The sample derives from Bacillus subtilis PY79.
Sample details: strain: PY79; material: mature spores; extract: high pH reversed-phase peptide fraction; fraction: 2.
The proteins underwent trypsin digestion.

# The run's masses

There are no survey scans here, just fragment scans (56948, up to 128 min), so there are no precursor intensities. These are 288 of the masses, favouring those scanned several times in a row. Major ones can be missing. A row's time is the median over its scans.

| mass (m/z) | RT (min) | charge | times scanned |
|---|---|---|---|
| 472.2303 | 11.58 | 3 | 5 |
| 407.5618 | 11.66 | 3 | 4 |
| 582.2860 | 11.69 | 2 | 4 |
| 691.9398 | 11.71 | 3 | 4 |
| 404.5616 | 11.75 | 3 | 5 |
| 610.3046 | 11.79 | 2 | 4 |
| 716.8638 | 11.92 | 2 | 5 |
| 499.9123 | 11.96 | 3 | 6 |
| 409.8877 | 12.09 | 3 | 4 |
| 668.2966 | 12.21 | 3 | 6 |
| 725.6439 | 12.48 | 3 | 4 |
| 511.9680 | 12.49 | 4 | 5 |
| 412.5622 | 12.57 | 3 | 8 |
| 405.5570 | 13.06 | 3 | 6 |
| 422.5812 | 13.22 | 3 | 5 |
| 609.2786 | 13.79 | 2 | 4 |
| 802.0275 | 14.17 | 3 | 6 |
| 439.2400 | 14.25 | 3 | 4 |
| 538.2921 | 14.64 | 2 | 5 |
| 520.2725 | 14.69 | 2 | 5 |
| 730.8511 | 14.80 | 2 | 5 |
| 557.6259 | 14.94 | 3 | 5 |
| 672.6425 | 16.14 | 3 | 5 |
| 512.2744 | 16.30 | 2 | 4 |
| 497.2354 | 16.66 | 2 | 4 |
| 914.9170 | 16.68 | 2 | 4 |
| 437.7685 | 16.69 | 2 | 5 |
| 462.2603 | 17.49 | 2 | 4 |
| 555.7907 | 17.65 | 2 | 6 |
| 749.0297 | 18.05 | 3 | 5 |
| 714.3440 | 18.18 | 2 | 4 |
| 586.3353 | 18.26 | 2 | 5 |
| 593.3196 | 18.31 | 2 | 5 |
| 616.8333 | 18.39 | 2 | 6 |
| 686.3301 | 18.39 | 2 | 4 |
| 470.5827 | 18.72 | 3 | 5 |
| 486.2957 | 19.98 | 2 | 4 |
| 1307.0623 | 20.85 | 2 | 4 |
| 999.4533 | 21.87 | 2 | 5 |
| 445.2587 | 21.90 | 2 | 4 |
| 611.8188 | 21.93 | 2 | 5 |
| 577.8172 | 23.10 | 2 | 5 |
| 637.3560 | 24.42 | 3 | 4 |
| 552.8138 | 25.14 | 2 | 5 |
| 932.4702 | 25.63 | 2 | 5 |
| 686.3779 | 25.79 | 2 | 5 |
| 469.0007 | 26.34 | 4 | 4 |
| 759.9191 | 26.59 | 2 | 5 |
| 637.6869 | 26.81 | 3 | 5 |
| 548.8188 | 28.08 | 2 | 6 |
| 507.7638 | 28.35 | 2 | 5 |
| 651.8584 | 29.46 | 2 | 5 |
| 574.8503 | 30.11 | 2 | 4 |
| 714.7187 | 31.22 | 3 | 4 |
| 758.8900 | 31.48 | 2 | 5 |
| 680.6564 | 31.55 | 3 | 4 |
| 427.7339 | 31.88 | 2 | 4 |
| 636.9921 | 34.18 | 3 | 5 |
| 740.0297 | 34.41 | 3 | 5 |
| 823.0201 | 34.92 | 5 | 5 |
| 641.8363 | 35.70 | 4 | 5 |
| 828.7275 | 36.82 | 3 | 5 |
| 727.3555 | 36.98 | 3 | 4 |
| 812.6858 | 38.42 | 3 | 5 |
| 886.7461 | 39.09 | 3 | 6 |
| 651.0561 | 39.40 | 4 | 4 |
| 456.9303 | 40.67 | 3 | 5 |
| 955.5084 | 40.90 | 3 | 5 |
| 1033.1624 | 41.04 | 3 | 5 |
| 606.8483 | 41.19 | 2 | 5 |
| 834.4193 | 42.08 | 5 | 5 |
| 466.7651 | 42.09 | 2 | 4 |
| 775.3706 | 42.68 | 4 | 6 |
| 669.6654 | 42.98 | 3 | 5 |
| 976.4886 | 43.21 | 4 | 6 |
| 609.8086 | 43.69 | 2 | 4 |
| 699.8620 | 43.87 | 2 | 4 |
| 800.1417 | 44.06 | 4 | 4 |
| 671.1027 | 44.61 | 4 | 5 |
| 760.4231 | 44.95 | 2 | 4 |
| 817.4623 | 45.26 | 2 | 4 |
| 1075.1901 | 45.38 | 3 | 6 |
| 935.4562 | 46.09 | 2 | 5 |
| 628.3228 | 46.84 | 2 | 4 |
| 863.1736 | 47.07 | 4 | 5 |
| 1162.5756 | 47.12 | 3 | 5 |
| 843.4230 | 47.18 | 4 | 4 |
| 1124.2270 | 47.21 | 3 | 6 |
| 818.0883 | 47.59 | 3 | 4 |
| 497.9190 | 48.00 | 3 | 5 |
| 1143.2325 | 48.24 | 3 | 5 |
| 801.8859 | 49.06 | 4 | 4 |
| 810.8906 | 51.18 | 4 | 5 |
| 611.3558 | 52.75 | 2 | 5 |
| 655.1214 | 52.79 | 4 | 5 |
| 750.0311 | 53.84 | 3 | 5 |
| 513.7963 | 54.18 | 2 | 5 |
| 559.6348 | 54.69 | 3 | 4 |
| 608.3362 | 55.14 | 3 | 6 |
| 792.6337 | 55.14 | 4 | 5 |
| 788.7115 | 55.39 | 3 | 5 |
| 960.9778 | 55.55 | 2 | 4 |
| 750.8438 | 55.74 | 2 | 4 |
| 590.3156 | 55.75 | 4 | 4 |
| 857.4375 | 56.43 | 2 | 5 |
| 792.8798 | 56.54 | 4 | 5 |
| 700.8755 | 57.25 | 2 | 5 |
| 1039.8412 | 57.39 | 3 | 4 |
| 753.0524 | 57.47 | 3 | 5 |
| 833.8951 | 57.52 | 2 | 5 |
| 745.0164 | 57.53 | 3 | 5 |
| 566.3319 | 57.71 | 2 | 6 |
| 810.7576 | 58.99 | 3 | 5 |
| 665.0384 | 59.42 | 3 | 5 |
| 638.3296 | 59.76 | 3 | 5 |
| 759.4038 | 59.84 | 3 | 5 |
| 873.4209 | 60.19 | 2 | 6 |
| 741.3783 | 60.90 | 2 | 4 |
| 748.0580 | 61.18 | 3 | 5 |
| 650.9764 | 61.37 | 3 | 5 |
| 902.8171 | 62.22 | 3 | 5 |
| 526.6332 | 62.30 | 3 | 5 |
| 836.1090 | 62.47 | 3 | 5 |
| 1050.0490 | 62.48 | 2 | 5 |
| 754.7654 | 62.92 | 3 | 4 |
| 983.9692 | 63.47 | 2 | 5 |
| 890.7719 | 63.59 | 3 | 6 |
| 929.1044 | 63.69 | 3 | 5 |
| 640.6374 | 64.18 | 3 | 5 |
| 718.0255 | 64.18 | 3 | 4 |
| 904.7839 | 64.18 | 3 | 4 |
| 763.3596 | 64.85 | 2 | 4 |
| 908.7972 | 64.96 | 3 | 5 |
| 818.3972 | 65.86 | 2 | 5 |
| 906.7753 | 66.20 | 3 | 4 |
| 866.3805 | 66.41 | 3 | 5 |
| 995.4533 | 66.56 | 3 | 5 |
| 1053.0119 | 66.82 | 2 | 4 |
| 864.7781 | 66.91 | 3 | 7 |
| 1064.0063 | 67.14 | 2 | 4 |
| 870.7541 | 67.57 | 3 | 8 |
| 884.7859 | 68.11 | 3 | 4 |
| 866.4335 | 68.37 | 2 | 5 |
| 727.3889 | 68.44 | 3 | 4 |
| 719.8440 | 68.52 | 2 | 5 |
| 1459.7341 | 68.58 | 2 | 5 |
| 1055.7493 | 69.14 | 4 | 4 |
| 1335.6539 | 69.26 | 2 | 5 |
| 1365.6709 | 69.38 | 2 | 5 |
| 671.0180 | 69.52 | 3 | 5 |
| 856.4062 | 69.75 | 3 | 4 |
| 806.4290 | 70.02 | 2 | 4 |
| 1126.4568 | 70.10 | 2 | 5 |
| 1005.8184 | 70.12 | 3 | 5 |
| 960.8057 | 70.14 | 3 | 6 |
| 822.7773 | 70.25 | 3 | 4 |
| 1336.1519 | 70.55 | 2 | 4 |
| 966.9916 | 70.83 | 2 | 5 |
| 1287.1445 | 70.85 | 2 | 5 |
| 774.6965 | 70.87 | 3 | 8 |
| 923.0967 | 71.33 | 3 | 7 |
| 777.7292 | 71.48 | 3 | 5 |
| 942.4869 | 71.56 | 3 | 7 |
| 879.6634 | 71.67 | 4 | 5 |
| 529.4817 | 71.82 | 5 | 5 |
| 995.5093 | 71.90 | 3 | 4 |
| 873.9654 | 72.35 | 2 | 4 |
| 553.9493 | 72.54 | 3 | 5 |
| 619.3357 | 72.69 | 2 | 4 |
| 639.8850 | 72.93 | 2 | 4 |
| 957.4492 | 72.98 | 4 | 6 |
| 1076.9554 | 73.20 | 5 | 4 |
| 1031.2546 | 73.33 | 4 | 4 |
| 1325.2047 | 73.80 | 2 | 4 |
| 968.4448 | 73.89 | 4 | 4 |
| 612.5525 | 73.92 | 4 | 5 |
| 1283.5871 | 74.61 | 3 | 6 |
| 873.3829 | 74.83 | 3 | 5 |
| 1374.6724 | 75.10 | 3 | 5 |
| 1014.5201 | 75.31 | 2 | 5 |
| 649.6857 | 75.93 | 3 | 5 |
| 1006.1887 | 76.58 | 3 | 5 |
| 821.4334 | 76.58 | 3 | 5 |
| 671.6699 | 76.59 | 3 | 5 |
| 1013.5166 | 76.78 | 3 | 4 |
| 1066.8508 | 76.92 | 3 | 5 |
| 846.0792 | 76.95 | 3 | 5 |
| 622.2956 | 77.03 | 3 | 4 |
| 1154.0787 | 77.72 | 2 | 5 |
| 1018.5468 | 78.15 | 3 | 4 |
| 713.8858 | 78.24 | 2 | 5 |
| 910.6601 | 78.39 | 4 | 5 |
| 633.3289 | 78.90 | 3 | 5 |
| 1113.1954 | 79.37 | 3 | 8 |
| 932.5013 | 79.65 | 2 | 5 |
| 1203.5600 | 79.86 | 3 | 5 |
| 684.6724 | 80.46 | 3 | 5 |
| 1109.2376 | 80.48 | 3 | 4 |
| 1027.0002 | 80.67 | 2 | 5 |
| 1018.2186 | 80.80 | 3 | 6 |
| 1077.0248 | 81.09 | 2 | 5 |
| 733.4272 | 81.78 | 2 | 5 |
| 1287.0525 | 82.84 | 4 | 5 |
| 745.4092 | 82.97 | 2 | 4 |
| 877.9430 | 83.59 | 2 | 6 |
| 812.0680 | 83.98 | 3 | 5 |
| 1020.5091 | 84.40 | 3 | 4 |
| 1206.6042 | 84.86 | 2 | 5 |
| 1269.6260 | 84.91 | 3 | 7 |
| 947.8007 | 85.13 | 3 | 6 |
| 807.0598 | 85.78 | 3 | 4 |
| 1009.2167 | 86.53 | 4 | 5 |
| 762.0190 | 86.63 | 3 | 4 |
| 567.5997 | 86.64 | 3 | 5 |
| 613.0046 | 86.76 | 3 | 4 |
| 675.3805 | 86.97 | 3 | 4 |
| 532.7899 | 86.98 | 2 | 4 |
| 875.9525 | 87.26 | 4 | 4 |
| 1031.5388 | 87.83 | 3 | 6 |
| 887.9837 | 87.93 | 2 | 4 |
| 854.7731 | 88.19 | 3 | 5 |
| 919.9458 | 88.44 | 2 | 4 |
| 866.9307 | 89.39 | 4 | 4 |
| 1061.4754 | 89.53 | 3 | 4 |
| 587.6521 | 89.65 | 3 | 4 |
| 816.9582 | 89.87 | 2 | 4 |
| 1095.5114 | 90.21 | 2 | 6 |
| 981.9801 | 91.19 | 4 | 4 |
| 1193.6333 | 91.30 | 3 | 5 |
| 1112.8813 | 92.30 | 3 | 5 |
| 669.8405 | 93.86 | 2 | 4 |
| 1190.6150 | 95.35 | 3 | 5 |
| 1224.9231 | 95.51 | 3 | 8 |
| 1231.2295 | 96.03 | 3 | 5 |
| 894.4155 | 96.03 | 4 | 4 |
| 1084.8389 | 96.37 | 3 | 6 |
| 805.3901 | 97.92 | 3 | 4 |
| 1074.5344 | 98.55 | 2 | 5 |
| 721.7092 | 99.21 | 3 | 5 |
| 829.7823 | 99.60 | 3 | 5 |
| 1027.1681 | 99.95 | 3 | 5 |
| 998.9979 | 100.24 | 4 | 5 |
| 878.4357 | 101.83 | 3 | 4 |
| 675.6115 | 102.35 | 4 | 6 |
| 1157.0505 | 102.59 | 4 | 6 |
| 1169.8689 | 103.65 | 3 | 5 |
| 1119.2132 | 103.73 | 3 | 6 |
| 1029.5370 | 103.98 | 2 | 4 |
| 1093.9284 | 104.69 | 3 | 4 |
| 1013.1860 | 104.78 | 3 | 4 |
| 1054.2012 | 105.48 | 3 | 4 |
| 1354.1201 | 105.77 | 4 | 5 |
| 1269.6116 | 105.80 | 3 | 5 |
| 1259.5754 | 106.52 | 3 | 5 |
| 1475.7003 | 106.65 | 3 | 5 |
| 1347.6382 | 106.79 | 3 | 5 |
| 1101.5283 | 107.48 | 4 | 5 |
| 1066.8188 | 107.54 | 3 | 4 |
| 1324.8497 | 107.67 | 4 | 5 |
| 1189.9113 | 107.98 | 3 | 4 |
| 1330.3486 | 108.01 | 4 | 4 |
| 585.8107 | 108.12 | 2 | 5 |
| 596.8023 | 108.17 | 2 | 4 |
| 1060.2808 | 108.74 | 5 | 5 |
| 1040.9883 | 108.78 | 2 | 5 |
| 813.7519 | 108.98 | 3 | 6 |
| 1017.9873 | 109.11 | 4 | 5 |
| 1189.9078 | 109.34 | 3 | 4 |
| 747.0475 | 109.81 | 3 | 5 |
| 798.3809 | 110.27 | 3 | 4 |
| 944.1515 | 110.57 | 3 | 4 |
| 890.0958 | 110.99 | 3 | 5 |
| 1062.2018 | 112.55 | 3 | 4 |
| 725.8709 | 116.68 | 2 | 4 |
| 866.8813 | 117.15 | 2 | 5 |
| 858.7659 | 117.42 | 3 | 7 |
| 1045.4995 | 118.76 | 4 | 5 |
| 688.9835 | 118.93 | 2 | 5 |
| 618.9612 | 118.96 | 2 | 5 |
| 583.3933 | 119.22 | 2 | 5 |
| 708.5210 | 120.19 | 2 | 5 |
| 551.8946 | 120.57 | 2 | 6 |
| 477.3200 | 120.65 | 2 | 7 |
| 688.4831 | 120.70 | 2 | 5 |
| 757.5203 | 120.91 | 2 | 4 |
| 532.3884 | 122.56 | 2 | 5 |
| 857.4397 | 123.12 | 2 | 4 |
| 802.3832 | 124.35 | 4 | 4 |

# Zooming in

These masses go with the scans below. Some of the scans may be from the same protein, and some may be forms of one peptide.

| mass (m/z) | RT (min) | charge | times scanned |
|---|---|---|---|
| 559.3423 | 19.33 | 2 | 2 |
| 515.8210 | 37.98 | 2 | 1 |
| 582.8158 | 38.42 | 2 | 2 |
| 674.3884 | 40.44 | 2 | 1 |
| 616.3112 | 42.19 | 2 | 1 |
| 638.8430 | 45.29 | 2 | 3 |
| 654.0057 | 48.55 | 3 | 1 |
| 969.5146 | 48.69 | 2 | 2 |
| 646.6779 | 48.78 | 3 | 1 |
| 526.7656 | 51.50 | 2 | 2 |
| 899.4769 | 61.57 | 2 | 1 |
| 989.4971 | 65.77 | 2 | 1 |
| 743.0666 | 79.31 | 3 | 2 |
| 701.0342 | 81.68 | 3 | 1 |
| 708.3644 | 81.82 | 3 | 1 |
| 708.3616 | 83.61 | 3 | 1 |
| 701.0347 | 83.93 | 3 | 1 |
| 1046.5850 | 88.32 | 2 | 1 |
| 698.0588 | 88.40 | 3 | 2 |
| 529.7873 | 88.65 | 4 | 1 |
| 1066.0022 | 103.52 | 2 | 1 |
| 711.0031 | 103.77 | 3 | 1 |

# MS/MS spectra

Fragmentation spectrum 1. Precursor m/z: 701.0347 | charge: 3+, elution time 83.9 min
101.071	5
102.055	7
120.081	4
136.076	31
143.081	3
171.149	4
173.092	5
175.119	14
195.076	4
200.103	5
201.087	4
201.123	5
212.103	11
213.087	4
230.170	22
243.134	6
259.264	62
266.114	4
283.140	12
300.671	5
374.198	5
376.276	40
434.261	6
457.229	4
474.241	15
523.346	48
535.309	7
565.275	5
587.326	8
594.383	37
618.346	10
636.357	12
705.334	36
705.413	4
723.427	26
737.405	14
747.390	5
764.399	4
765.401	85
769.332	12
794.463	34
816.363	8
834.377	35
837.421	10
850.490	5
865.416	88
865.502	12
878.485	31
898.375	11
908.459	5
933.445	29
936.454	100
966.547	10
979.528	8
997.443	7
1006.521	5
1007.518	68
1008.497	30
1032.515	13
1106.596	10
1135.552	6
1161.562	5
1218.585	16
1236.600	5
Call: (tmt)-EDIDYAAQTAAEAFK(tmt) [confident]
Protein: Malonate-semialdehyde dehydrogenase (iolA, P42412)
Peak labels: 376.276: y1 | 523.346: y2 | 594.383: y3 | 723.427: y4 | 794.463: y5 | 865.502: y6 | 966.547: y7 | 474.241: b2 | 587.326: b3 | 865.416: b5 | 936.454: b6 | 1135.552: b8 | 1236.600: b9 | 705.413: y4-H2O | 1218.585: b9-H2O | 837.421: a5 | 908.459: a6 | 143.081: internal AA | 173.092: internal TA | 200.103: internal AQ | 201.087: internal AE | 101.071: imm. Q | 102.055: imm. E | 120.081: imm. F | 136.076: imm. Y | 230.170: whole tag
Looks chimeric with: (tmt)-GFTTELEVVEGM(ox)QFDR [z=3] - 175.119: y1 | 434.261: b2 | 535.309: b3 | 565.275: y4 | 636.357: b4 | 765.401: b5 | 769.332: y6 | 878.485: b6 | 898.375: y7 | 997.443: y8 | 1106.596: b8

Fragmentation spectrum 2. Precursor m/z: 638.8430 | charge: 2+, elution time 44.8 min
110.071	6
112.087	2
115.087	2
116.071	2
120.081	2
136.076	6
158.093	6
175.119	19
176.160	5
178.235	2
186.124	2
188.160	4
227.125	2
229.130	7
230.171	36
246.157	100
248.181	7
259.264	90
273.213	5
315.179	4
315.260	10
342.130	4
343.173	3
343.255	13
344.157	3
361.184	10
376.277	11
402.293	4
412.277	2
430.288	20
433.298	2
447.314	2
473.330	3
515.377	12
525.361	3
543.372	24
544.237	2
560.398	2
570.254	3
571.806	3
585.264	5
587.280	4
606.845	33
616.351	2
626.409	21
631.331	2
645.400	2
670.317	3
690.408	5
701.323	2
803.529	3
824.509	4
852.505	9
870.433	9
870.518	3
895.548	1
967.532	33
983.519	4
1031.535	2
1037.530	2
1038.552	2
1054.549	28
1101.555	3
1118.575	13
Call: (tmt)-LSLM(ox)PEN(deam)AR [confident]
Protein: Stage IV sporulation protein A (spoIVA, P35149)
Peak labels: 175.119: y1 | 246.157: y2 | 361.184: y3 | 587.280: y5 | 343.255: b1 | 430.288: b2 | 543.372: b3 | 690.408: b4 | 1031.535: b7 | 158.093: y1-NH3 | 229.130: y2-NH3 | 343.173: y3-H2O | 344.157: y3-NH3 | 570.254: y5-NH3 | 670.317: y6-CH4SO | 870.433: y8-CH4SO | 412.277: b2-H2O | 525.361: b3-H2O | 626.409: b4-CH4SO | 852.505: b6-CH4SO | 967.532: b7-CH4SO | 315.260: a1 | 402.293: a2 | 515.377: a3 | 606.845: precursor-CH4SO^2+ | 342.130: internal PEN(deam) | 112.087: imm. R-NH3 | 230.171: whole tag

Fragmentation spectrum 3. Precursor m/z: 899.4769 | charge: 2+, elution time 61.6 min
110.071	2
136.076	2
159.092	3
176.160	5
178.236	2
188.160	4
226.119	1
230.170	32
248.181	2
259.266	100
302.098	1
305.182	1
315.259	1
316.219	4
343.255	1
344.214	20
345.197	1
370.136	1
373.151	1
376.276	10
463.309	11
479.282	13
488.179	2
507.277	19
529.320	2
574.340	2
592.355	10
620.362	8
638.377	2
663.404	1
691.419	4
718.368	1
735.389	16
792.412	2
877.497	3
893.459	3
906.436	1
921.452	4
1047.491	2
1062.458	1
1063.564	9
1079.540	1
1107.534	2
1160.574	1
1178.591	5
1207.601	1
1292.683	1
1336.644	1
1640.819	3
Call: (tmt)-NYIN(deam)GEWVESK(tmt) [confident]
Protein: Malonate-semialdehyde dehydrogenase (iolA, P42412)
Peak labels: 376.276: y1 | 463.309: y2 | 592.355: y3 | 691.419: y4 | 877.497: y5 | 1063.564: y7 | 1178.591: y8 | 344.214: b1 | 507.277: b2 | 620.362: b3 | 735.389: b4 | 792.412: b5 | 921.452: b6 | 1107.534: b7 | 574.340: y3-H2O | 1160.574: y8-H2O | 718.368: b4-NH3 | 316.219: a1 | 479.282: a2 | 893.459: a6 | 1079.540: a7 | 302.098: internal N(deam)GE | 373.151: internal GEW | 488.179: internal N(deam)GEW | 136.076: imm. Y | 159.092: imm. W | 230.170: whole tag

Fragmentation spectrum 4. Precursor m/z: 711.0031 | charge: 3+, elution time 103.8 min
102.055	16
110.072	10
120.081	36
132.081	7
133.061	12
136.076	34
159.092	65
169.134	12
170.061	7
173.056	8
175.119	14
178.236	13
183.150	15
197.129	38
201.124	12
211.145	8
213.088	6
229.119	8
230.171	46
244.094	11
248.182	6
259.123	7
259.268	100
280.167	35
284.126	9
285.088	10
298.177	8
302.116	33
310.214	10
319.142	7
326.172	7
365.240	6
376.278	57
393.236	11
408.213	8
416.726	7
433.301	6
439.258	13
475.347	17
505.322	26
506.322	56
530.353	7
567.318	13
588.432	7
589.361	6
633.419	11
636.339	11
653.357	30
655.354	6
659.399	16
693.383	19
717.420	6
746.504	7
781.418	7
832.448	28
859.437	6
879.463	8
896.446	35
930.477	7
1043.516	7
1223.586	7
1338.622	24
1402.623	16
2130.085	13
Call: (tmt)-YLM(ox)QDFEDDPLSIWN [confident]
Protein: Stage IV sporulation protein A (spoIVA, P35149)
Peak labels: 133.061: y1 | 319.142: y2 | 393.236: b1 | 506.322: b2 | 653.357: b3 | 781.418: b4 | 896.446: b5 | 1043.516: b6 | 1402.623: b9 | 302.116: y2-NH3 | 589.361: b3-CH4SO | 717.420: b4-CH4SO | 832.448: b5-CH4SO | 1223.586: b8-CH4SO | 1338.622: b9-CH4SO | 365.240: a1 | 280.167: internal PLS-H2O | 298.177: internal PLS | 326.172: internal DPL | 102.055: imm. E | 120.081: imm. F | 136.076: imm. Y | 159.092: imm. W | 230.171: whole tag

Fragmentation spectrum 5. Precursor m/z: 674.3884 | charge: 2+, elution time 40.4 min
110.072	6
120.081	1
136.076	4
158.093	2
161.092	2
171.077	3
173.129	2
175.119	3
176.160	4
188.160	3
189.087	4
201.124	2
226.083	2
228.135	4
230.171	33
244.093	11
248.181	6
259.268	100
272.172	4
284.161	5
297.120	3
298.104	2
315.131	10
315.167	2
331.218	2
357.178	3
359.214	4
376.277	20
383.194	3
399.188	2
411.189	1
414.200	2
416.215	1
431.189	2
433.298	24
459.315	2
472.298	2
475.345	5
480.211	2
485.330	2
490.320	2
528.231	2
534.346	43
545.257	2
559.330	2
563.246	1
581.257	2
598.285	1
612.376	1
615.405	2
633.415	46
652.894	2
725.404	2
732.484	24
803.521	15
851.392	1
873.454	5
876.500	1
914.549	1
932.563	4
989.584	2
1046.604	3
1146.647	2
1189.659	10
Call: TSLNEAVVTGK(tmt) [confident]
Protein: Acetyl-coenzyme A carboxylase carboxyl transferase subunit beta (accD, C0SP93)
Peak labels: 376.277: y1 | 433.298: y2 | 534.346: y3 | 633.415: y4 | 732.484: y5 | 803.521: y6 | 932.563: y7 | 1046.604: y8 | 189.087: b2 | 416.215: b4 | 545.257: b5 | 615.405: y4-H2O | 914.549: y7-H2O | 171.077: b2-H2O | 284.161: b3-H2O | 399.188: b4-NH3 | 528.231: b5-NH3 | 598.285: b6-H2O | 161.092: a2 | 173.129: internal SL-CO | 201.124: internal SL | 226.083: internal NE-H2O | 228.135: internal LN | 244.093: internal NE | 297.120: internal NEA-H2O | 315.131: internal NEA | 315.167: internal SLN | 357.178: internal LNE | 414.200: internal NEAV | 230.171: whole tag

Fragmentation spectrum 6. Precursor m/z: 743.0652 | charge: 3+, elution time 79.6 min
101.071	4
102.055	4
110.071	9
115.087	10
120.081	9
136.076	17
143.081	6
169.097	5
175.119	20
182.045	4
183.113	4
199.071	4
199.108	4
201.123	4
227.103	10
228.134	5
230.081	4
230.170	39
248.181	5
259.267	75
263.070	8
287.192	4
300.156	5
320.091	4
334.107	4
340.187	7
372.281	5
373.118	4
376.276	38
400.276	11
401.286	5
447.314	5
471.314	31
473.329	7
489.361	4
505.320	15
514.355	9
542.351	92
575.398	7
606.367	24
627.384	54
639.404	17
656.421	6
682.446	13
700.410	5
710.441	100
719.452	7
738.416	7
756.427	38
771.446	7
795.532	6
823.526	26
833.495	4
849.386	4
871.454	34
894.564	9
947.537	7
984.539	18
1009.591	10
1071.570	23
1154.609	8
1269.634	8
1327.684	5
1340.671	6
Call: (tmt)-GIAAPALADM(ox)SLDEPEIIR [confident]
Protein: Stage IV sporulation protein A (spoIVA, P35149)
Peak labels: 175.119: y1 | 401.286: y3 | 627.384: y5 | 756.427: y6 | 871.454: y7 | 984.539: y8 | 1071.570: y9 | 287.192: b1 | 400.276: b2 | 471.314: b3 | 542.351: b4 | 639.404: b5 | 710.441: b6 | 823.526: b7 | 894.564: b8 | 1009.591: b9 | 738.416: y6-H2O | 1154.609: y10-CH4SO | 1269.634: y11-CH4SO | 1340.671: y12-CH4SO | 372.281: a2 | 514.355: a4 | 682.446: a6 | 795.532: a7 | 115.087: internal AA-CO | 143.081: internal AA | 169.097: internal AP | 183.113: internal SL-H2O | 199.108: internal EP-CO | 201.123: internal SL | 227.103: internal EP | 263.070: internal DM(ox) | 300.156: internal LAD | 334.107: internal ADM(ox) | 340.187: internal PEI | 102.055: imm. E | 230.170: whole tag

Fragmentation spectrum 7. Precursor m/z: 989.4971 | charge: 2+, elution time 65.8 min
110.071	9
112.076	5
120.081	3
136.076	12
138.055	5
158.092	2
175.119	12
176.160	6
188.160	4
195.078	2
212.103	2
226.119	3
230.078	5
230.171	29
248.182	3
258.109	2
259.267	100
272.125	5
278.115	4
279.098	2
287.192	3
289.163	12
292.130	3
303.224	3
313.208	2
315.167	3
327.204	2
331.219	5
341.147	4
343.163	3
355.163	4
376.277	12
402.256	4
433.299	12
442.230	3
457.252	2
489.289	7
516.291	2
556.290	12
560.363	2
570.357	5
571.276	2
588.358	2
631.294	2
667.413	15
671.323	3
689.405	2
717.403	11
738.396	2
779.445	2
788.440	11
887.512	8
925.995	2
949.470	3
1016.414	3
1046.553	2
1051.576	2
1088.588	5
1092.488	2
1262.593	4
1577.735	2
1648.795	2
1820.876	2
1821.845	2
Call: (tmt)-TASVEAVYQEDFYAR [probable]
Protein: Beta-galactosidase GanA (ganA, O07012)
Peak labels: 175.119: y1 | 556.290: y4 | 671.323: y5 | 631.294: y10^2+ | 331.219: b1 | 402.256: b2 | 489.289: b3 | 588.358: b4 | 717.403: b5 | 788.440: b6 | 887.512: b7 | 158.092: y1-NH3 | 303.224: a1 | 560.363: a4 | 689.405: a5 | 120.081: imm. F | 136.076: imm. Y | 230.171: whole tag

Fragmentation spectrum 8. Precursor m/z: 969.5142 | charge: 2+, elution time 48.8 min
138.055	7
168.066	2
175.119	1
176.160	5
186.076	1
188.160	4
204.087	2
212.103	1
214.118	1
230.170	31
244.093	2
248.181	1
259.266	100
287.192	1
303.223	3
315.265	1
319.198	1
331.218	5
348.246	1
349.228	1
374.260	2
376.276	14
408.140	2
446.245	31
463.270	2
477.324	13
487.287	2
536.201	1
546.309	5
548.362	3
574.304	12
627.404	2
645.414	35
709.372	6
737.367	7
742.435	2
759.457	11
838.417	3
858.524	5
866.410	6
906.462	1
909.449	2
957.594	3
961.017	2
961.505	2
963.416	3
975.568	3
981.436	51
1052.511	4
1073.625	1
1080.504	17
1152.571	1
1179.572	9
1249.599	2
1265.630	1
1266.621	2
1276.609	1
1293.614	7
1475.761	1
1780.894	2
Call: (tmt)-TDQYEDVVNPATK(tmt) [confident]
Protein: Malonate-semialdehyde dehydrogenase (iolA, P42412)
Peak labels: 376.276: y1 | 477.324: y2 | 548.362: y3 | 645.414: y4 | 759.457: y5 | 858.524: y6 | 957.594: y7 | 331.218: b1 | 446.245: b2 | 574.304: b3 | 737.367: b4 | 866.410: b5 | 981.436: b6 | 1080.504: b7 | 1179.572: b8 | 1293.614: b9 | 627.404: y4-H2O | 742.435: y5-NH3 | 1475.761: y11-NH3 | 303.223: a1 | 546.309: a3 | 709.372: a4 | 838.417: a5 | 1052.511: a7 | 1265.630: a9 | 212.103: internal NP | 214.118: internal VN | 244.093: internal DQ | 408.140: internal YED | 536.201: internal DQYE | 230.170: whole tag

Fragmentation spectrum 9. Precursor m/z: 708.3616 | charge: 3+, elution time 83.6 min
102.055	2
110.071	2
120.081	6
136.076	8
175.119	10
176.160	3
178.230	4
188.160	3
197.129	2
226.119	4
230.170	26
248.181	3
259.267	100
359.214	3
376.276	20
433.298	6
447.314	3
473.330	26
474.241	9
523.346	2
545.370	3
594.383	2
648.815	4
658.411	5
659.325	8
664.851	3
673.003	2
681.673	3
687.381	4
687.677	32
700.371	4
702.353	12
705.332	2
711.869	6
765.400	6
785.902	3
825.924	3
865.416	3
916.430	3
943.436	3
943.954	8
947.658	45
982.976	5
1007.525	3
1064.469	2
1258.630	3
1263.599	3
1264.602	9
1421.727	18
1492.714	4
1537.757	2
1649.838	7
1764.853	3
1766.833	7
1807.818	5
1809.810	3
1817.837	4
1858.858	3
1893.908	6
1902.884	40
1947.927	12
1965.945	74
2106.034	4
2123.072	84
Call: (tmt)-EDIDYAAQTAAEAFK(tmt) and a sodium ion in place of a proton (+21.982 Da), position not fixed by the fragments [possible]
Protein: Malonate-semialdehyde dehydrogenase (iolA, P42412), if the peptide is right
Peak labels: 376.276: y1 | 523.346: y2 | 594.383: y3 | 1421.727: y11 | 1649.838: y13 | 1764.853: y14 | 359.214: b1 | 474.241: b2 | 702.353: b4 | 865.416: b5 | 2123.072: precursor | 102.055: imm. E | 120.081: imm. F | 136.076: imm. Y | 230.170: whole tag

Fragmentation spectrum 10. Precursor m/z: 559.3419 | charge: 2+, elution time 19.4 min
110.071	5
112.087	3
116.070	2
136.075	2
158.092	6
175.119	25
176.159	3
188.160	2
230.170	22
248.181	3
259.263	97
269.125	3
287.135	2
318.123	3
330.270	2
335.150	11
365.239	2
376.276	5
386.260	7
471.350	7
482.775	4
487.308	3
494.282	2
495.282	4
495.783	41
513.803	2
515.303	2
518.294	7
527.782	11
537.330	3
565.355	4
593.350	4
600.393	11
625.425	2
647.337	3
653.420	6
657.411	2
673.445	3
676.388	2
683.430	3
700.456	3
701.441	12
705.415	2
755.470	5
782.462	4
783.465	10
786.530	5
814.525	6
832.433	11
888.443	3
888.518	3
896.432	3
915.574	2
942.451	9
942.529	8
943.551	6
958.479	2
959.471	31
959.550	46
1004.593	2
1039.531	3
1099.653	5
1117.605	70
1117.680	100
Call: LK(tmt)ETLER [probable]
Protein: Stage IV sporulation protein A (spoIVA, P35149)
Peak labels: 175.119: y1 | 518.294: y4 | 647.337: y5 | 1004.593: y6 | 471.350: b2 | 600.393: b3 | 701.441: b4 | 814.525: b5 | 158.092: y1-NH3 | 287.135: y2-NH3 | 683.430: b4-H2O | 673.445: a4 | 786.530: a5 | 1117.680: precursor | 112.087: imm. R-NH3 | 230.170: whole tag

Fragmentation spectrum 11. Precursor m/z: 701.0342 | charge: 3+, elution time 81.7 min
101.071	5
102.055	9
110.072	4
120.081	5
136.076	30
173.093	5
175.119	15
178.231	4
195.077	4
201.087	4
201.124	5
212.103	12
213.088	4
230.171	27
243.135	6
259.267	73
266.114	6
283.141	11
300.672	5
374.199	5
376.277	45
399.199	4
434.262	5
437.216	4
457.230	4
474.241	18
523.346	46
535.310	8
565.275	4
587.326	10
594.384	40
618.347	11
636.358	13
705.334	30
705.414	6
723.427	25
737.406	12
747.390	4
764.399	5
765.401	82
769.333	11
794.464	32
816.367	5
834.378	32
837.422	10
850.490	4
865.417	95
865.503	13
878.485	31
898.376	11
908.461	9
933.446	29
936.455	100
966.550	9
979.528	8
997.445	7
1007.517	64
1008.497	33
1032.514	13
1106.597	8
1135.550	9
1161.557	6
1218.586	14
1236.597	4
The same precursor as scan 1, but 2 min earlier. Shared peaks include scan 1's b9, y1, y2, y3, y4, y5, y6 and y7.
Call: (tmt)-EDIDYAAQTAAEAFK(tmt) [confident]
Protein: Malonate-semialdehyde dehydrogenase (iolA, P42412)
Peak labels: 376.277: y1 | 523.346: y2 | 594.384: y3 | 723.427: y4 | 794.464: y5 | 865.503: y6 | 966.550: y7 | 474.241: b2 | 587.326: b3 | 865.417: b5 | 936.455: b6 | 1135.550: b8 | 1236.597: b9 | 705.414: y4-H2O | 1218.586: b9-H2O | 837.422: a5 | 908.461: a6 | 173.093: internal TA | 201.087: internal AE | 101.071: imm. Q | 102.055: imm. E | 120.081: imm. F | 136.076: imm. Y | 230.171: whole tag
Looks chimeric with: (tmt)-GFTTELEVVEGM(ox)QFDR [z=3] - 175.119: y1 | 434.262: b2 | 437.216: y3 | 535.310: b3 | 565.275: y4 | 636.358: b4 | 765.401: b5 | 769.333: y6 | 878.485: b6 | 898.376: y7 | 997.445: y8 | 1106.597: b8

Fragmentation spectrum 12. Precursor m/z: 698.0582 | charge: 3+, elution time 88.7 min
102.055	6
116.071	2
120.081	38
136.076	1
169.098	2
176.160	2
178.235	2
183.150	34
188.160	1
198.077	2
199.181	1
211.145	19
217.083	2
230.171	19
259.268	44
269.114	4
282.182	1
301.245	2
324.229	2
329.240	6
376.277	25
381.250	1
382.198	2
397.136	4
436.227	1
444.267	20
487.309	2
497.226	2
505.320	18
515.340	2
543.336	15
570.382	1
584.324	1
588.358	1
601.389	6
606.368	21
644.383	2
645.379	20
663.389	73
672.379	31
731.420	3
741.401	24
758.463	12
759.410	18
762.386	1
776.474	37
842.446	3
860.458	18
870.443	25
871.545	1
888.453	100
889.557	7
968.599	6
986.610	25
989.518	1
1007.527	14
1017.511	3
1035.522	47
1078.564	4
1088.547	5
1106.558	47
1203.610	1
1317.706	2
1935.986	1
Call: (tmt)-VDVESEFAPIIGTEK(tmt) [confident]
Protein: Stage IV sporulation protein A (spoIVA, P35149)
Peak labels: 376.277: y1 | 505.320: y2 | 606.368: y3 | 663.389: y4 | 776.474: y5 | 889.557: y6 | 986.610: y7 | 329.240: b1 | 444.267: b2 | 543.336: b3 | 672.379: b4 | 759.410: b5 | 888.453: b6 | 1035.522: b7 | 1106.558: b8 | 1203.610: b9 | 487.309: y2-H2O | 588.358: y3-H2O | 645.379: y4-H2O | 758.463: y5-H2O | 871.545: y6-H2O | 968.599: y7-H2O | 741.401: b5-H2O | 870.443: b6-H2O | 1017.511: b7-H2O | 1088.547: b8-H2O | 301.245: a1 | 515.340: a3 | 644.383: a4 | 731.420: a5 | 860.458: a6 | 1007.527: a7 | 1078.564: a8 | 169.098: internal AP | 183.150: internal PI-CO | 211.145: internal PI | 217.083: internal ES | 282.182: internal API | 324.229: internal PII | 381.250: internal PIIG | 102.055: imm. E | 120.081: imm. F | 230.171: whole tag

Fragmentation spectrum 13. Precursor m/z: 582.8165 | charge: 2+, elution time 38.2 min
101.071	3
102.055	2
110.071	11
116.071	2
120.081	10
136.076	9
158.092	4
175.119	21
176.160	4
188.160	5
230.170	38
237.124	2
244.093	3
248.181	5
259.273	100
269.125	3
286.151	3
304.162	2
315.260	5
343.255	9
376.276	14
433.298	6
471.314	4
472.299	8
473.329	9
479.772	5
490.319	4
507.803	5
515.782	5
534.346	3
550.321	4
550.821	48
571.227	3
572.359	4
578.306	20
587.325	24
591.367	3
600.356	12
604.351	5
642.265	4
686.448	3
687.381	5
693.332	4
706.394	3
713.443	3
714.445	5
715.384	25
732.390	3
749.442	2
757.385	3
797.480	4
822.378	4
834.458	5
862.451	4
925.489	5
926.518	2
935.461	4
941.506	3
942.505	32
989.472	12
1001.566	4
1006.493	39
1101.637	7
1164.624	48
Call: (tmt)-LEDQFQR [confident]
Protein: Beta-galactosidase GanA (ganA, O07012)
Peak labels: 175.119: y1 | 578.306: y4 | 693.332: y5 | 822.378: y6 | 343.255: b1 | 472.299: b2 | 587.325: b3 | 715.384: b4 | 862.451: b5 | 158.092: y1-NH3 | 286.151: y2-NH3 | 315.260: a1 | 834.458: a5 | 1164.624: precursor | 101.071: imm. Q | 102.055: imm. E | 120.081: imm. F | 230.170: whole tag

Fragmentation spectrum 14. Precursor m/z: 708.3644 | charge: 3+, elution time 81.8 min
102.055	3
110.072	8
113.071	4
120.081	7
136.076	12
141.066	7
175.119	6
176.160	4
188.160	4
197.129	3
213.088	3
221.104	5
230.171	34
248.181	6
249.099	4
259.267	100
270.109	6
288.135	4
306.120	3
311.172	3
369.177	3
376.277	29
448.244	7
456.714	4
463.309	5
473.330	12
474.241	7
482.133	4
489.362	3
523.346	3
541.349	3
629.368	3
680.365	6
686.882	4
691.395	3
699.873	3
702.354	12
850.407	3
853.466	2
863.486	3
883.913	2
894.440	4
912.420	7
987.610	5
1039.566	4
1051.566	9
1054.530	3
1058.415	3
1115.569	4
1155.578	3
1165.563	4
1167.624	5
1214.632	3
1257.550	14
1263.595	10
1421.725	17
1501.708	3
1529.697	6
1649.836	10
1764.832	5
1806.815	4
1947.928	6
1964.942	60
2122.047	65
Call: no peptide assigned

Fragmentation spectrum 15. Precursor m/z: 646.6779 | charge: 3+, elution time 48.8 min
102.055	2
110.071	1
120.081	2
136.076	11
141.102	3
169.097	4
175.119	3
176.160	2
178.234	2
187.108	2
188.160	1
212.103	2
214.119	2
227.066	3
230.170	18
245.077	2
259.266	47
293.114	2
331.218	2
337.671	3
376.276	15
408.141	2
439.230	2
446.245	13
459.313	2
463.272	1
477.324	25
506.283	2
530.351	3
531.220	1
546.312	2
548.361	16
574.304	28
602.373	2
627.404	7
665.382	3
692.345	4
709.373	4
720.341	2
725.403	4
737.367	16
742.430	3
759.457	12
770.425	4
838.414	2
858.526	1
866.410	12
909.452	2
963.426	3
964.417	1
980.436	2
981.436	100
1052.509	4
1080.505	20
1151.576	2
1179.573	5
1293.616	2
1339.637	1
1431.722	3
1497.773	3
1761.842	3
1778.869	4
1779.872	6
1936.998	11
The same neutral mass as scan 8, in a different charge state and at about the same time. Shared peaks include that scan's b7, b8, b9, y1, y2, y3, y5 and y6.
Call: (tmt)-TDQYEDVVNPATK(tmt) [confident]
Protein: Malonate-semialdehyde dehydrogenase (iolA, P42412)
Peak labels: 376.276: y1 | 477.324: y2 | 548.361: y3 | 759.457: y5 | 858.526: y6 | 331.218: b1 | 446.245: b2 | 574.304: b3 | 737.367: b4 | 866.410: b5 | 981.436: b6 | 1080.505: b7 | 1179.573: b8 | 1293.616: b9 | 459.313: y2-H2O | 530.351: y3-H2O | 627.404: y4-H2O | 742.430: y5-NH3 | 720.341: b4-NH3 | 963.426: b6-H2O | 964.417: b6-NH3 | 546.312: a3 | 709.373: a4 | 838.414: a5 | 1052.509: a7 | 1151.576: a8 | 141.102: internal PA-CO | 169.097: internal PA | 212.103: internal NP | 214.119: internal VN | 227.066: internal ED-H2O | 245.077: internal ED | 293.114: internal YE | 408.141: internal YED | 102.055: imm. E | 136.076: imm. Y | 230.170: whole tag

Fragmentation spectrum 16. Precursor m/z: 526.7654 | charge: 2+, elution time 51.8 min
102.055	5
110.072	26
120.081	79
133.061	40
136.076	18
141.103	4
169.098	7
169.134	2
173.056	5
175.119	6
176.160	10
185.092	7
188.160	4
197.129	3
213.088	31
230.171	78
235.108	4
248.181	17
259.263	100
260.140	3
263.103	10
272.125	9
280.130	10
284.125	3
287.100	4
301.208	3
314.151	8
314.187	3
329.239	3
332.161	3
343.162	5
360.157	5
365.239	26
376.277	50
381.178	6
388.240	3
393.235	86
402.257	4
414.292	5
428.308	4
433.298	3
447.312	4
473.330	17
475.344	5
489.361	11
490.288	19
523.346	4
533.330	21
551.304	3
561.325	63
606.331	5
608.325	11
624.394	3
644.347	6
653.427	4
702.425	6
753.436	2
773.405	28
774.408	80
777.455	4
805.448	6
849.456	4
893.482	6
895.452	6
Call: (tmt)-YPAPDFN [probable]
Protein: Malonate-semialdehyde dehydrogenase (iolA, P42412)
Peak labels: 133.061: y1 | 280.130: y2 | 393.235: b1 | 490.288: b2 | 561.325: b3 | 773.405: b5 | 263.103: y2-NH3 | 365.239: a1 | 533.330: a3 | 284.125: internal APD | 360.157: internal PDF | 381.178: internal PAPD | 120.081: imm. F | 136.076: imm. Y | 230.171: whole tag

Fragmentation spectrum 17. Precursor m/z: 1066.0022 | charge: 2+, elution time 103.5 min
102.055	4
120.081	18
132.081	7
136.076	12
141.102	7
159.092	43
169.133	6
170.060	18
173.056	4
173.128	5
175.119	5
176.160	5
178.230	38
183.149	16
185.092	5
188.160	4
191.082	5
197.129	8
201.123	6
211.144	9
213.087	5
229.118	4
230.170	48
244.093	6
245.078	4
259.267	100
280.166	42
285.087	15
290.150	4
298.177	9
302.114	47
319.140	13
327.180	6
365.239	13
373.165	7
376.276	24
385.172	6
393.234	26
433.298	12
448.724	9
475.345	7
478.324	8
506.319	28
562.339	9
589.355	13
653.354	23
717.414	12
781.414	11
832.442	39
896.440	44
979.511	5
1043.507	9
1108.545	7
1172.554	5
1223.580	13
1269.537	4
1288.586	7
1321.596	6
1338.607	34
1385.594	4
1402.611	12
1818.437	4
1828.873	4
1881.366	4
Same neutral mass as scan 4, in a different charge state and at about the same time. The peaks in common include that scan's b1, b2, b3, b4, b5, b6, b9 and y2.
Call: (tmt)-YLM(ox)QDFEDDPLSIWN [confident]
Protein: Stage IV sporulation protein A (spoIVA, P35149)
Peak labels: 319.140: y2 | 393.234: b1 | 506.319: b2 | 653.354: b3 | 781.414: b4 | 896.440: b5 | 1043.507: b6 | 1172.554: b7 | 1402.611: b9 | 302.114: y2-NH3 | 589.355: b3-CH4SO | 717.414: b4-CH4SO | 832.442: b5-CH4SO | 979.511: b6-CH4SO | 1223.580: b8-CH4SO | 1338.607: b9-CH4SO | 365.239: a1 | 478.324: a2 | 280.166: internal PLS-H2O | 298.177: internal PLS | 102.055: imm. E | 120.081: imm. F | 136.076: imm. Y | 159.092: imm. W | 230.170: whole tag

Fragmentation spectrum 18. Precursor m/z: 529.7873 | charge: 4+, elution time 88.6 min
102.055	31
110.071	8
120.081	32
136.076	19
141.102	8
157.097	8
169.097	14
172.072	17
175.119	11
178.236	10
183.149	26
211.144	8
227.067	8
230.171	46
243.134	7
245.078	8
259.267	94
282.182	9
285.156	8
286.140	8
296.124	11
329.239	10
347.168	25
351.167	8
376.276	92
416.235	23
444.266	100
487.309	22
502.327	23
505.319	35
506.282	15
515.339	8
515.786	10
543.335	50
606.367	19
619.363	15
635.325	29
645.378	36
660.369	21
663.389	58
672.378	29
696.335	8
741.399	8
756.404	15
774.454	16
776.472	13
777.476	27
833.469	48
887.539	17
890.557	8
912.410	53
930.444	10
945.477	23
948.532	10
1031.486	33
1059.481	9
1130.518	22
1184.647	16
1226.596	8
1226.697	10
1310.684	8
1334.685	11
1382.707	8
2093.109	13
Relative to scan 12, the neutral mass is about 23.97 Da heavier. Recurring here: that scan's b2, b3, b4, y1, y2, y3, y4 and y5. Moved by the same mass: scan 12's b6 to 912.410, b7 to 1059.481, b8 to 1130.518.
Call: (tmt)-VDVESEFAPIIGTEK(tmt) plus an aluminium ion in place of three protons (+23.958 Da), site not determined [probable]
Protein: Stage IV sporulation protein A (spoIVA, P35149)
Peak labels: 376.276: y1 | 505.319: y2 | 606.367: y3 | 663.389: y4 | 776.472: y5 | 329.239: b1 | 444.266: b2 | 543.335: b3 | 672.378: b4 | 912.410: b6 | 1059.481: b7 | 1130.518: b8 | 487.309: y2-H2O | 645.378: y4-H2O | 741.399: b5-H2O | 515.339: a3 | 1031.486: a7 | 141.102: internal AP-CO | 169.097: internal AP | 183.149: internal PI-CO | 211.144: internal PI | 282.182: internal API | 102.055: imm. E | 120.081: imm. F | 230.171: whole tag

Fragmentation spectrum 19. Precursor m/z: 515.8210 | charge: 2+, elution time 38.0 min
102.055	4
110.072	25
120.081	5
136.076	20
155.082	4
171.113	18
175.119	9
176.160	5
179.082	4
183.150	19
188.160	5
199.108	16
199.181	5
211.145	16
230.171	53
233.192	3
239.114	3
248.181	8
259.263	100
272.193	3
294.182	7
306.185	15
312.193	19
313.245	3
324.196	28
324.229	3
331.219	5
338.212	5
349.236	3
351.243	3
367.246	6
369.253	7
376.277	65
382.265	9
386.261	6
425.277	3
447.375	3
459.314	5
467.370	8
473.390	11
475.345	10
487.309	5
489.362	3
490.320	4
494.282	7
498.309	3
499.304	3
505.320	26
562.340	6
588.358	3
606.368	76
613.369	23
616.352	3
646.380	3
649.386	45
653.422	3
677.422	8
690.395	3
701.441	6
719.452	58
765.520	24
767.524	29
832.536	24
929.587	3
Call: TPLLTEK(tmt) [confident]
Protein: Malonate-semialdehyde dehydrogenase (iolA, P42412)
Peak labels: 376.277: y1 | 505.320: y2 | 606.368: y3 | 719.452: y4 | 832.536: y5 | 929.587: y6 | 199.108: b2 | 312.193: b3 | 425.277: b4 | 487.309: y2-H2O | 588.358: y3-H2O | 701.441: y4-H2O | 294.182: b3-H2O | 171.113: a2 | 324.229: internal PLL | 102.055: imm. E | 230.171: whole tag

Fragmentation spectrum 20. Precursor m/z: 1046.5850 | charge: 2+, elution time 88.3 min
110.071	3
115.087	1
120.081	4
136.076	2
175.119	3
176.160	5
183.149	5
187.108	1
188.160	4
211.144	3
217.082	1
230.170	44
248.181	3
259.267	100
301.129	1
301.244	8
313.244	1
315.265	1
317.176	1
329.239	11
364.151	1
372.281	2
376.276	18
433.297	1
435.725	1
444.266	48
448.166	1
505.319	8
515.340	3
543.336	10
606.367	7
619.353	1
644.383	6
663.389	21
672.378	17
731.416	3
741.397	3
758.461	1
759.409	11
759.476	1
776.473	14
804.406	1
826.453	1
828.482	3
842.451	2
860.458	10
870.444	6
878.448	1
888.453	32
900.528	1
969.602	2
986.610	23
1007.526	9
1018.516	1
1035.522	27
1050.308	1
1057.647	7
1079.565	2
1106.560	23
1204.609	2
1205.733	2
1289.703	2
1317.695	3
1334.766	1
The same neutral mass as scan 12, at another charge and at about the same time. Shared peaks include scan 12's b7, b8, y1, y2, y3, y4, y5 and y7.
Call: (tmt)-VDVESEFAPIIGTEK(tmt) [confident]
Protein: Stage IV sporulation protein A (spoIVA, P35149)
Peak labels: 376.276: y1 | 505.319: y2 | 606.367: y3 | 663.389: y4 | 776.473: y5 | 986.610: y7 | 1057.647: y8 | 329.239: b1 | 444.266: b2 | 543.336: b3 | 672.378: b4 | 759.409: b5 | 888.453: b6 | 1035.522: b7 | 1106.560: b8 | 758.461: y5-H2O | 741.397: b5-H2O | 870.444: b6-H2O | 301.244: a1 | 515.340: a3 | 644.383: a4 | 731.416: a5 | 860.458: a6 | 1007.526: a7 | 183.149: internal PI-CO | 211.144: internal PI | 217.082: internal ES | 364.151: internal SEF | 120.081: imm. F | 230.170: whole tag

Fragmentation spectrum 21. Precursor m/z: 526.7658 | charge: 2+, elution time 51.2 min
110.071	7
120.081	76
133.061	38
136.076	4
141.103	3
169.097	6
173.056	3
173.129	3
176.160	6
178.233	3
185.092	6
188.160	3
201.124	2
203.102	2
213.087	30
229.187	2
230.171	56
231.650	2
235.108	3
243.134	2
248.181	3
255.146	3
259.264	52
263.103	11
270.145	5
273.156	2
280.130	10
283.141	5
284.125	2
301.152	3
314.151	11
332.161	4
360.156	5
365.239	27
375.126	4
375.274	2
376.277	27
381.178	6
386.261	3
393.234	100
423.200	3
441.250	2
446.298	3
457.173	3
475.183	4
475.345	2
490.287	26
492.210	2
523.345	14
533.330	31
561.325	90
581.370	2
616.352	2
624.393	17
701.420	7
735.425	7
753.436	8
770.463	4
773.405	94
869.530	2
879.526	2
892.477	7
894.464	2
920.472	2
The same precursor as scan 16. Recurring here: that scan's b1, b2, b3, b5, y1 and y2.
Call: (tmt)-YPAPDFN [probable]
Protein: Malonate-semialdehyde dehydrogenase (iolA, P42412)
Peak labels: 133.061: y1 | 280.130: y2 | 492.210: y4 | 393.234: b1 | 490.287: b2 | 561.325: b3 | 773.405: b5 | 920.472: b6 | 263.103: y2-NH3 | 475.183: y4-NH3 | 365.239: a1 | 533.330: a3 | 892.477: a6 | 141.103: internal PA-CO | 169.097: internal PA | 185.092: internal PD-CO | 213.087: internal PD | 284.125: internal APD | 360.156: internal PDF | 381.178: internal PAPD | 120.081: imm. F | 136.076: imm. Y | 230.171: whole tag

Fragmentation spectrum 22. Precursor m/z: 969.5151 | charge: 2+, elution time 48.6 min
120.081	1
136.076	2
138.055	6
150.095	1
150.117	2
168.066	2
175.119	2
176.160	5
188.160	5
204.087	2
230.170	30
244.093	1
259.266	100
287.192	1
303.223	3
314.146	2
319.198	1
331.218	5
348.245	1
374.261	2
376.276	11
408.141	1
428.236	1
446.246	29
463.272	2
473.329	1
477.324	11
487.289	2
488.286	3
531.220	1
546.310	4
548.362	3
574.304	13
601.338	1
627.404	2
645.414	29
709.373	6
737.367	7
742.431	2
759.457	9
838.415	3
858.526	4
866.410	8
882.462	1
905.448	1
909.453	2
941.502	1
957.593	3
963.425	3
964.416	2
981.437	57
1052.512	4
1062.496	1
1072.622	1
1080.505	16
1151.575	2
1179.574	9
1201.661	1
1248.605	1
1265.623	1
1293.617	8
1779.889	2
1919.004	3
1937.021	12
The same precursor as scan 8 and at about the same time. Recurring here: scan 8's b9, y1, y2, y3, y4, y5, y6 and y7.
Call: (tmt)-TDQYEDVVNPATK(tmt) [confident]
Protein: Malonate-semialdehyde dehydrogenase (iolA, P42412)
Peak labels: 376.276: y1 | 477.324: y2 | 548.362: y3 | 645.414: y4 | 759.457: y5 | 858.526: y6 | 957.593: y7 | 1072.622: y8 | 1201.661: y9 | 601.338: y9^2+ | 331.218: b1 | 446.246: b2 | 574.304: b3 | 737.367: b4 | 866.410: b5 | 981.437: b6 | 1080.505: b7 | 1179.574: b8 | 1293.617: b9 | 627.404: y4-H2O | 742.431: y5-NH3 | 428.236: b2-H2O | 963.425: b6-H2O | 964.416: b6-NH3 | 1062.496: b7-H2O | 303.223: a1 | 546.310: a3 | 709.373: a4 | 838.415: a5 | 1052.512: a7 | 1151.575: a8 | 1265.623: a9 | 244.093: internal DQ | 408.141: internal YED | 136.076: imm. Y | 230.170: whole tag

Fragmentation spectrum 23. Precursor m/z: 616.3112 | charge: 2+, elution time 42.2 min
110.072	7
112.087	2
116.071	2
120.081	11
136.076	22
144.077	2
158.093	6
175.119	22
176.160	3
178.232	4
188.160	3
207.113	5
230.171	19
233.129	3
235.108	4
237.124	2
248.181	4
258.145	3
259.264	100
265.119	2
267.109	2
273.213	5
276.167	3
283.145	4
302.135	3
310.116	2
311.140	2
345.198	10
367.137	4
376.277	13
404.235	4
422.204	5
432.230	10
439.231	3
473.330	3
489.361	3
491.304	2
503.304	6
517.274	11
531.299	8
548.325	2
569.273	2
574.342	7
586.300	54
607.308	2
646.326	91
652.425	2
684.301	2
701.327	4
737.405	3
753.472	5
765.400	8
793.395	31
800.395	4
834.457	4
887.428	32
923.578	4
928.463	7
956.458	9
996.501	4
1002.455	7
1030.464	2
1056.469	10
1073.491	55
Call: (tmt)-DSVDFYTR [confident]
Protein: Malonate-semialdehyde dehydrogenase (iolA, P42412)
Peak labels: 175.119: y1 | 276.167: y2 | 439.231: y3 | 586.300: y4 | 701.327: y5 | 800.395: y6 | 887.428: y7 | 345.198: b1 | 432.230: b2 | 531.299: b3 | 646.326: b4 | 793.395: b5 | 956.458: b6 | 158.093: y1-NH3 | 422.204: y3-NH3 | 569.273: y4-NH3 | 684.301: y5-NH3 | 404.235: a2 | 503.304: a3 | 765.400: a5 | 928.463: a6 | 607.308: precursor-H2O^2+ | 237.124: internal YT-CO | 265.119: internal YT | 283.145: internal FY-CO | 302.135: internal SVD | 311.140: internal FY | 112.087: imm. R-NH3 | 120.081: imm. F | 136.076: imm. Y | 230.171: whole tag

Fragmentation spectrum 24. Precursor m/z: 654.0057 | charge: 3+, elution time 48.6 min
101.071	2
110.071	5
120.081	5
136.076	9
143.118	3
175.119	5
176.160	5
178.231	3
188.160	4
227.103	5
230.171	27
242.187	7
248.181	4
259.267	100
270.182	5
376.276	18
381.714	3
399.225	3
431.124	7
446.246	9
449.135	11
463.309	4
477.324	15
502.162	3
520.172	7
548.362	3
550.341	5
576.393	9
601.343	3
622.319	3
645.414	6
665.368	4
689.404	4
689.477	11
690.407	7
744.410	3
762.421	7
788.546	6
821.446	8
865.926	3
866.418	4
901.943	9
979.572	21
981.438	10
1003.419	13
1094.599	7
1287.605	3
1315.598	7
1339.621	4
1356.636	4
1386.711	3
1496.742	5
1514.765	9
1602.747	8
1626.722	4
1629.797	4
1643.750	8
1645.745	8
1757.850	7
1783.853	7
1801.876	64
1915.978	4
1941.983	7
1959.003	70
Compared with scan 22, the neutral mass is about 21.98 Da heavier. Shared peaks include that scan's b2, b5, y1, y2, y3 and y4. Shifted by that mass: scan 22's b6 to 1003.419, b9 to 1315.598, y8 to 1094.599.
Call: (tmt)-TDQYEDVVNPATK(tmt) and a sodium ion in place of a proton (+21.982 Da), position not fixed by the fragments [probable]
Protein: Malonate-semialdehyde dehydrogenase (iolA, P42412)
Peak labels: 376.276: y1 | 477.324: y2 | 548.362: y3 | 645.414: y4 | 1094.599: y8 | 1386.711: y10 | 1514.765: y11 | 1629.797: y12 | 446.246: b2 | 866.418: b5 | 1003.419: b6 | 1315.598: b9 | 1287.605: a9 | 101.071: imm. Q | 136.076: imm. Y | 230.171: whole tag

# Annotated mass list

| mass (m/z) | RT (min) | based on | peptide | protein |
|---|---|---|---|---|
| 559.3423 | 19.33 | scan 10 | LK(tmt)ETLER | spoIVA |
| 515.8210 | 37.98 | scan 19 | TPLLTEK(tmt) | iolA |
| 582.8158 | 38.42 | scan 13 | (tmt)-LEDQFQR | ganA |
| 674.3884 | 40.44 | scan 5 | TSLNEAVVTGK(tmt) | accD |
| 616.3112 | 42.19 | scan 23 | (tmt)-DSVDFYTR | iolA |
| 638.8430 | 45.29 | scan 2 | (tmt)-LSLM(ox)PEN(deam)AR | spoIVA |
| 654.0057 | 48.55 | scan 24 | (tmt)-TDQYEDVVNPATK(tmt) plus a sodium ion in place of a proton (+21.982 Da), site not determined | iolA |
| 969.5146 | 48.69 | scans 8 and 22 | (tmt)-TDQYEDVVNPATK(tmt) | iolA |
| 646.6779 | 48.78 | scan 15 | (tmt)-TDQYEDVVNPATK(tmt) | iolA |
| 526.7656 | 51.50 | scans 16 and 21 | (tmt)-YPAPDFN | iolA |
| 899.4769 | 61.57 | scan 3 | (tmt)-NYIN(deam)GEWVESK(tmt) | iolA |
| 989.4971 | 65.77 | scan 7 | (tmt)-TASVEAVYQEDFYAR | ganA |
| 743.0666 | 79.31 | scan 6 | (tmt)-GIAAPALADM(ox)SLDEPEIIR | spoIVA |
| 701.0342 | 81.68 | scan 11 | (tmt)-EDIDYAAQTAAEAFK(tmt) | iolA |
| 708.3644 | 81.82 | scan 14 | unassigned | - |
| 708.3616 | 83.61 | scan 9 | (tmt)-EDIDYAAQTAAEAFK(tmt) with a sodium ion in place of a proton (+21.982 Da) (unlocalised) (only a guess) | iolA, if the peptide is right |
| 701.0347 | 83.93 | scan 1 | (tmt)-EDIDYAAQTAAEAFK(tmt) | iolA |
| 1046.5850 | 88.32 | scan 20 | (tmt)-VDVESEFAPIIGTEK(tmt) | spoIVA |
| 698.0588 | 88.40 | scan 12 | (tmt)-VDVESEFAPIIGTEK(tmt) | spoIVA |
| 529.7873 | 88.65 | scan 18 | (tmt)-VDVESEFAPIIGTEK(tmt) + an aluminium ion in place of three protons (+23.958 Da) (site open) | spoIVA |
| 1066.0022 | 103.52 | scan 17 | (tmt)-YLM(ox)QDFEDDPLSIWN | spoIVA |
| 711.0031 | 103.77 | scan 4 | (tmt)-YLM(ox)QDFEDDPLSIWN | spoIVA |

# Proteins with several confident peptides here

- Scans 1, 3, 8, 11, 15, 16, 19, 21, 22, 23 and 24: 6 peptides of Malonate-semialdehyde dehydrogenase (iolA, P42412). These scans cover residues 9-32, 44-58, 181-187, 466-473 and 481-487 of its 487 residues. Scan 9 may belong here too.
- Scans 2, 4, 6, 10, 12, 17, 18 and 20: 5 peptides of Stage IV sporulation protein A (spoIVA, P35149). These scans cover residues 366-384, 405-419, 427-441, 461-469 and 472-478 of its 492 residues.
- Scans 7 and 13: 2 peptides of Beta-galactosidase GanA (ganA, O07012). These scans cover residues 549-563 and 584-590 of its 672 residues.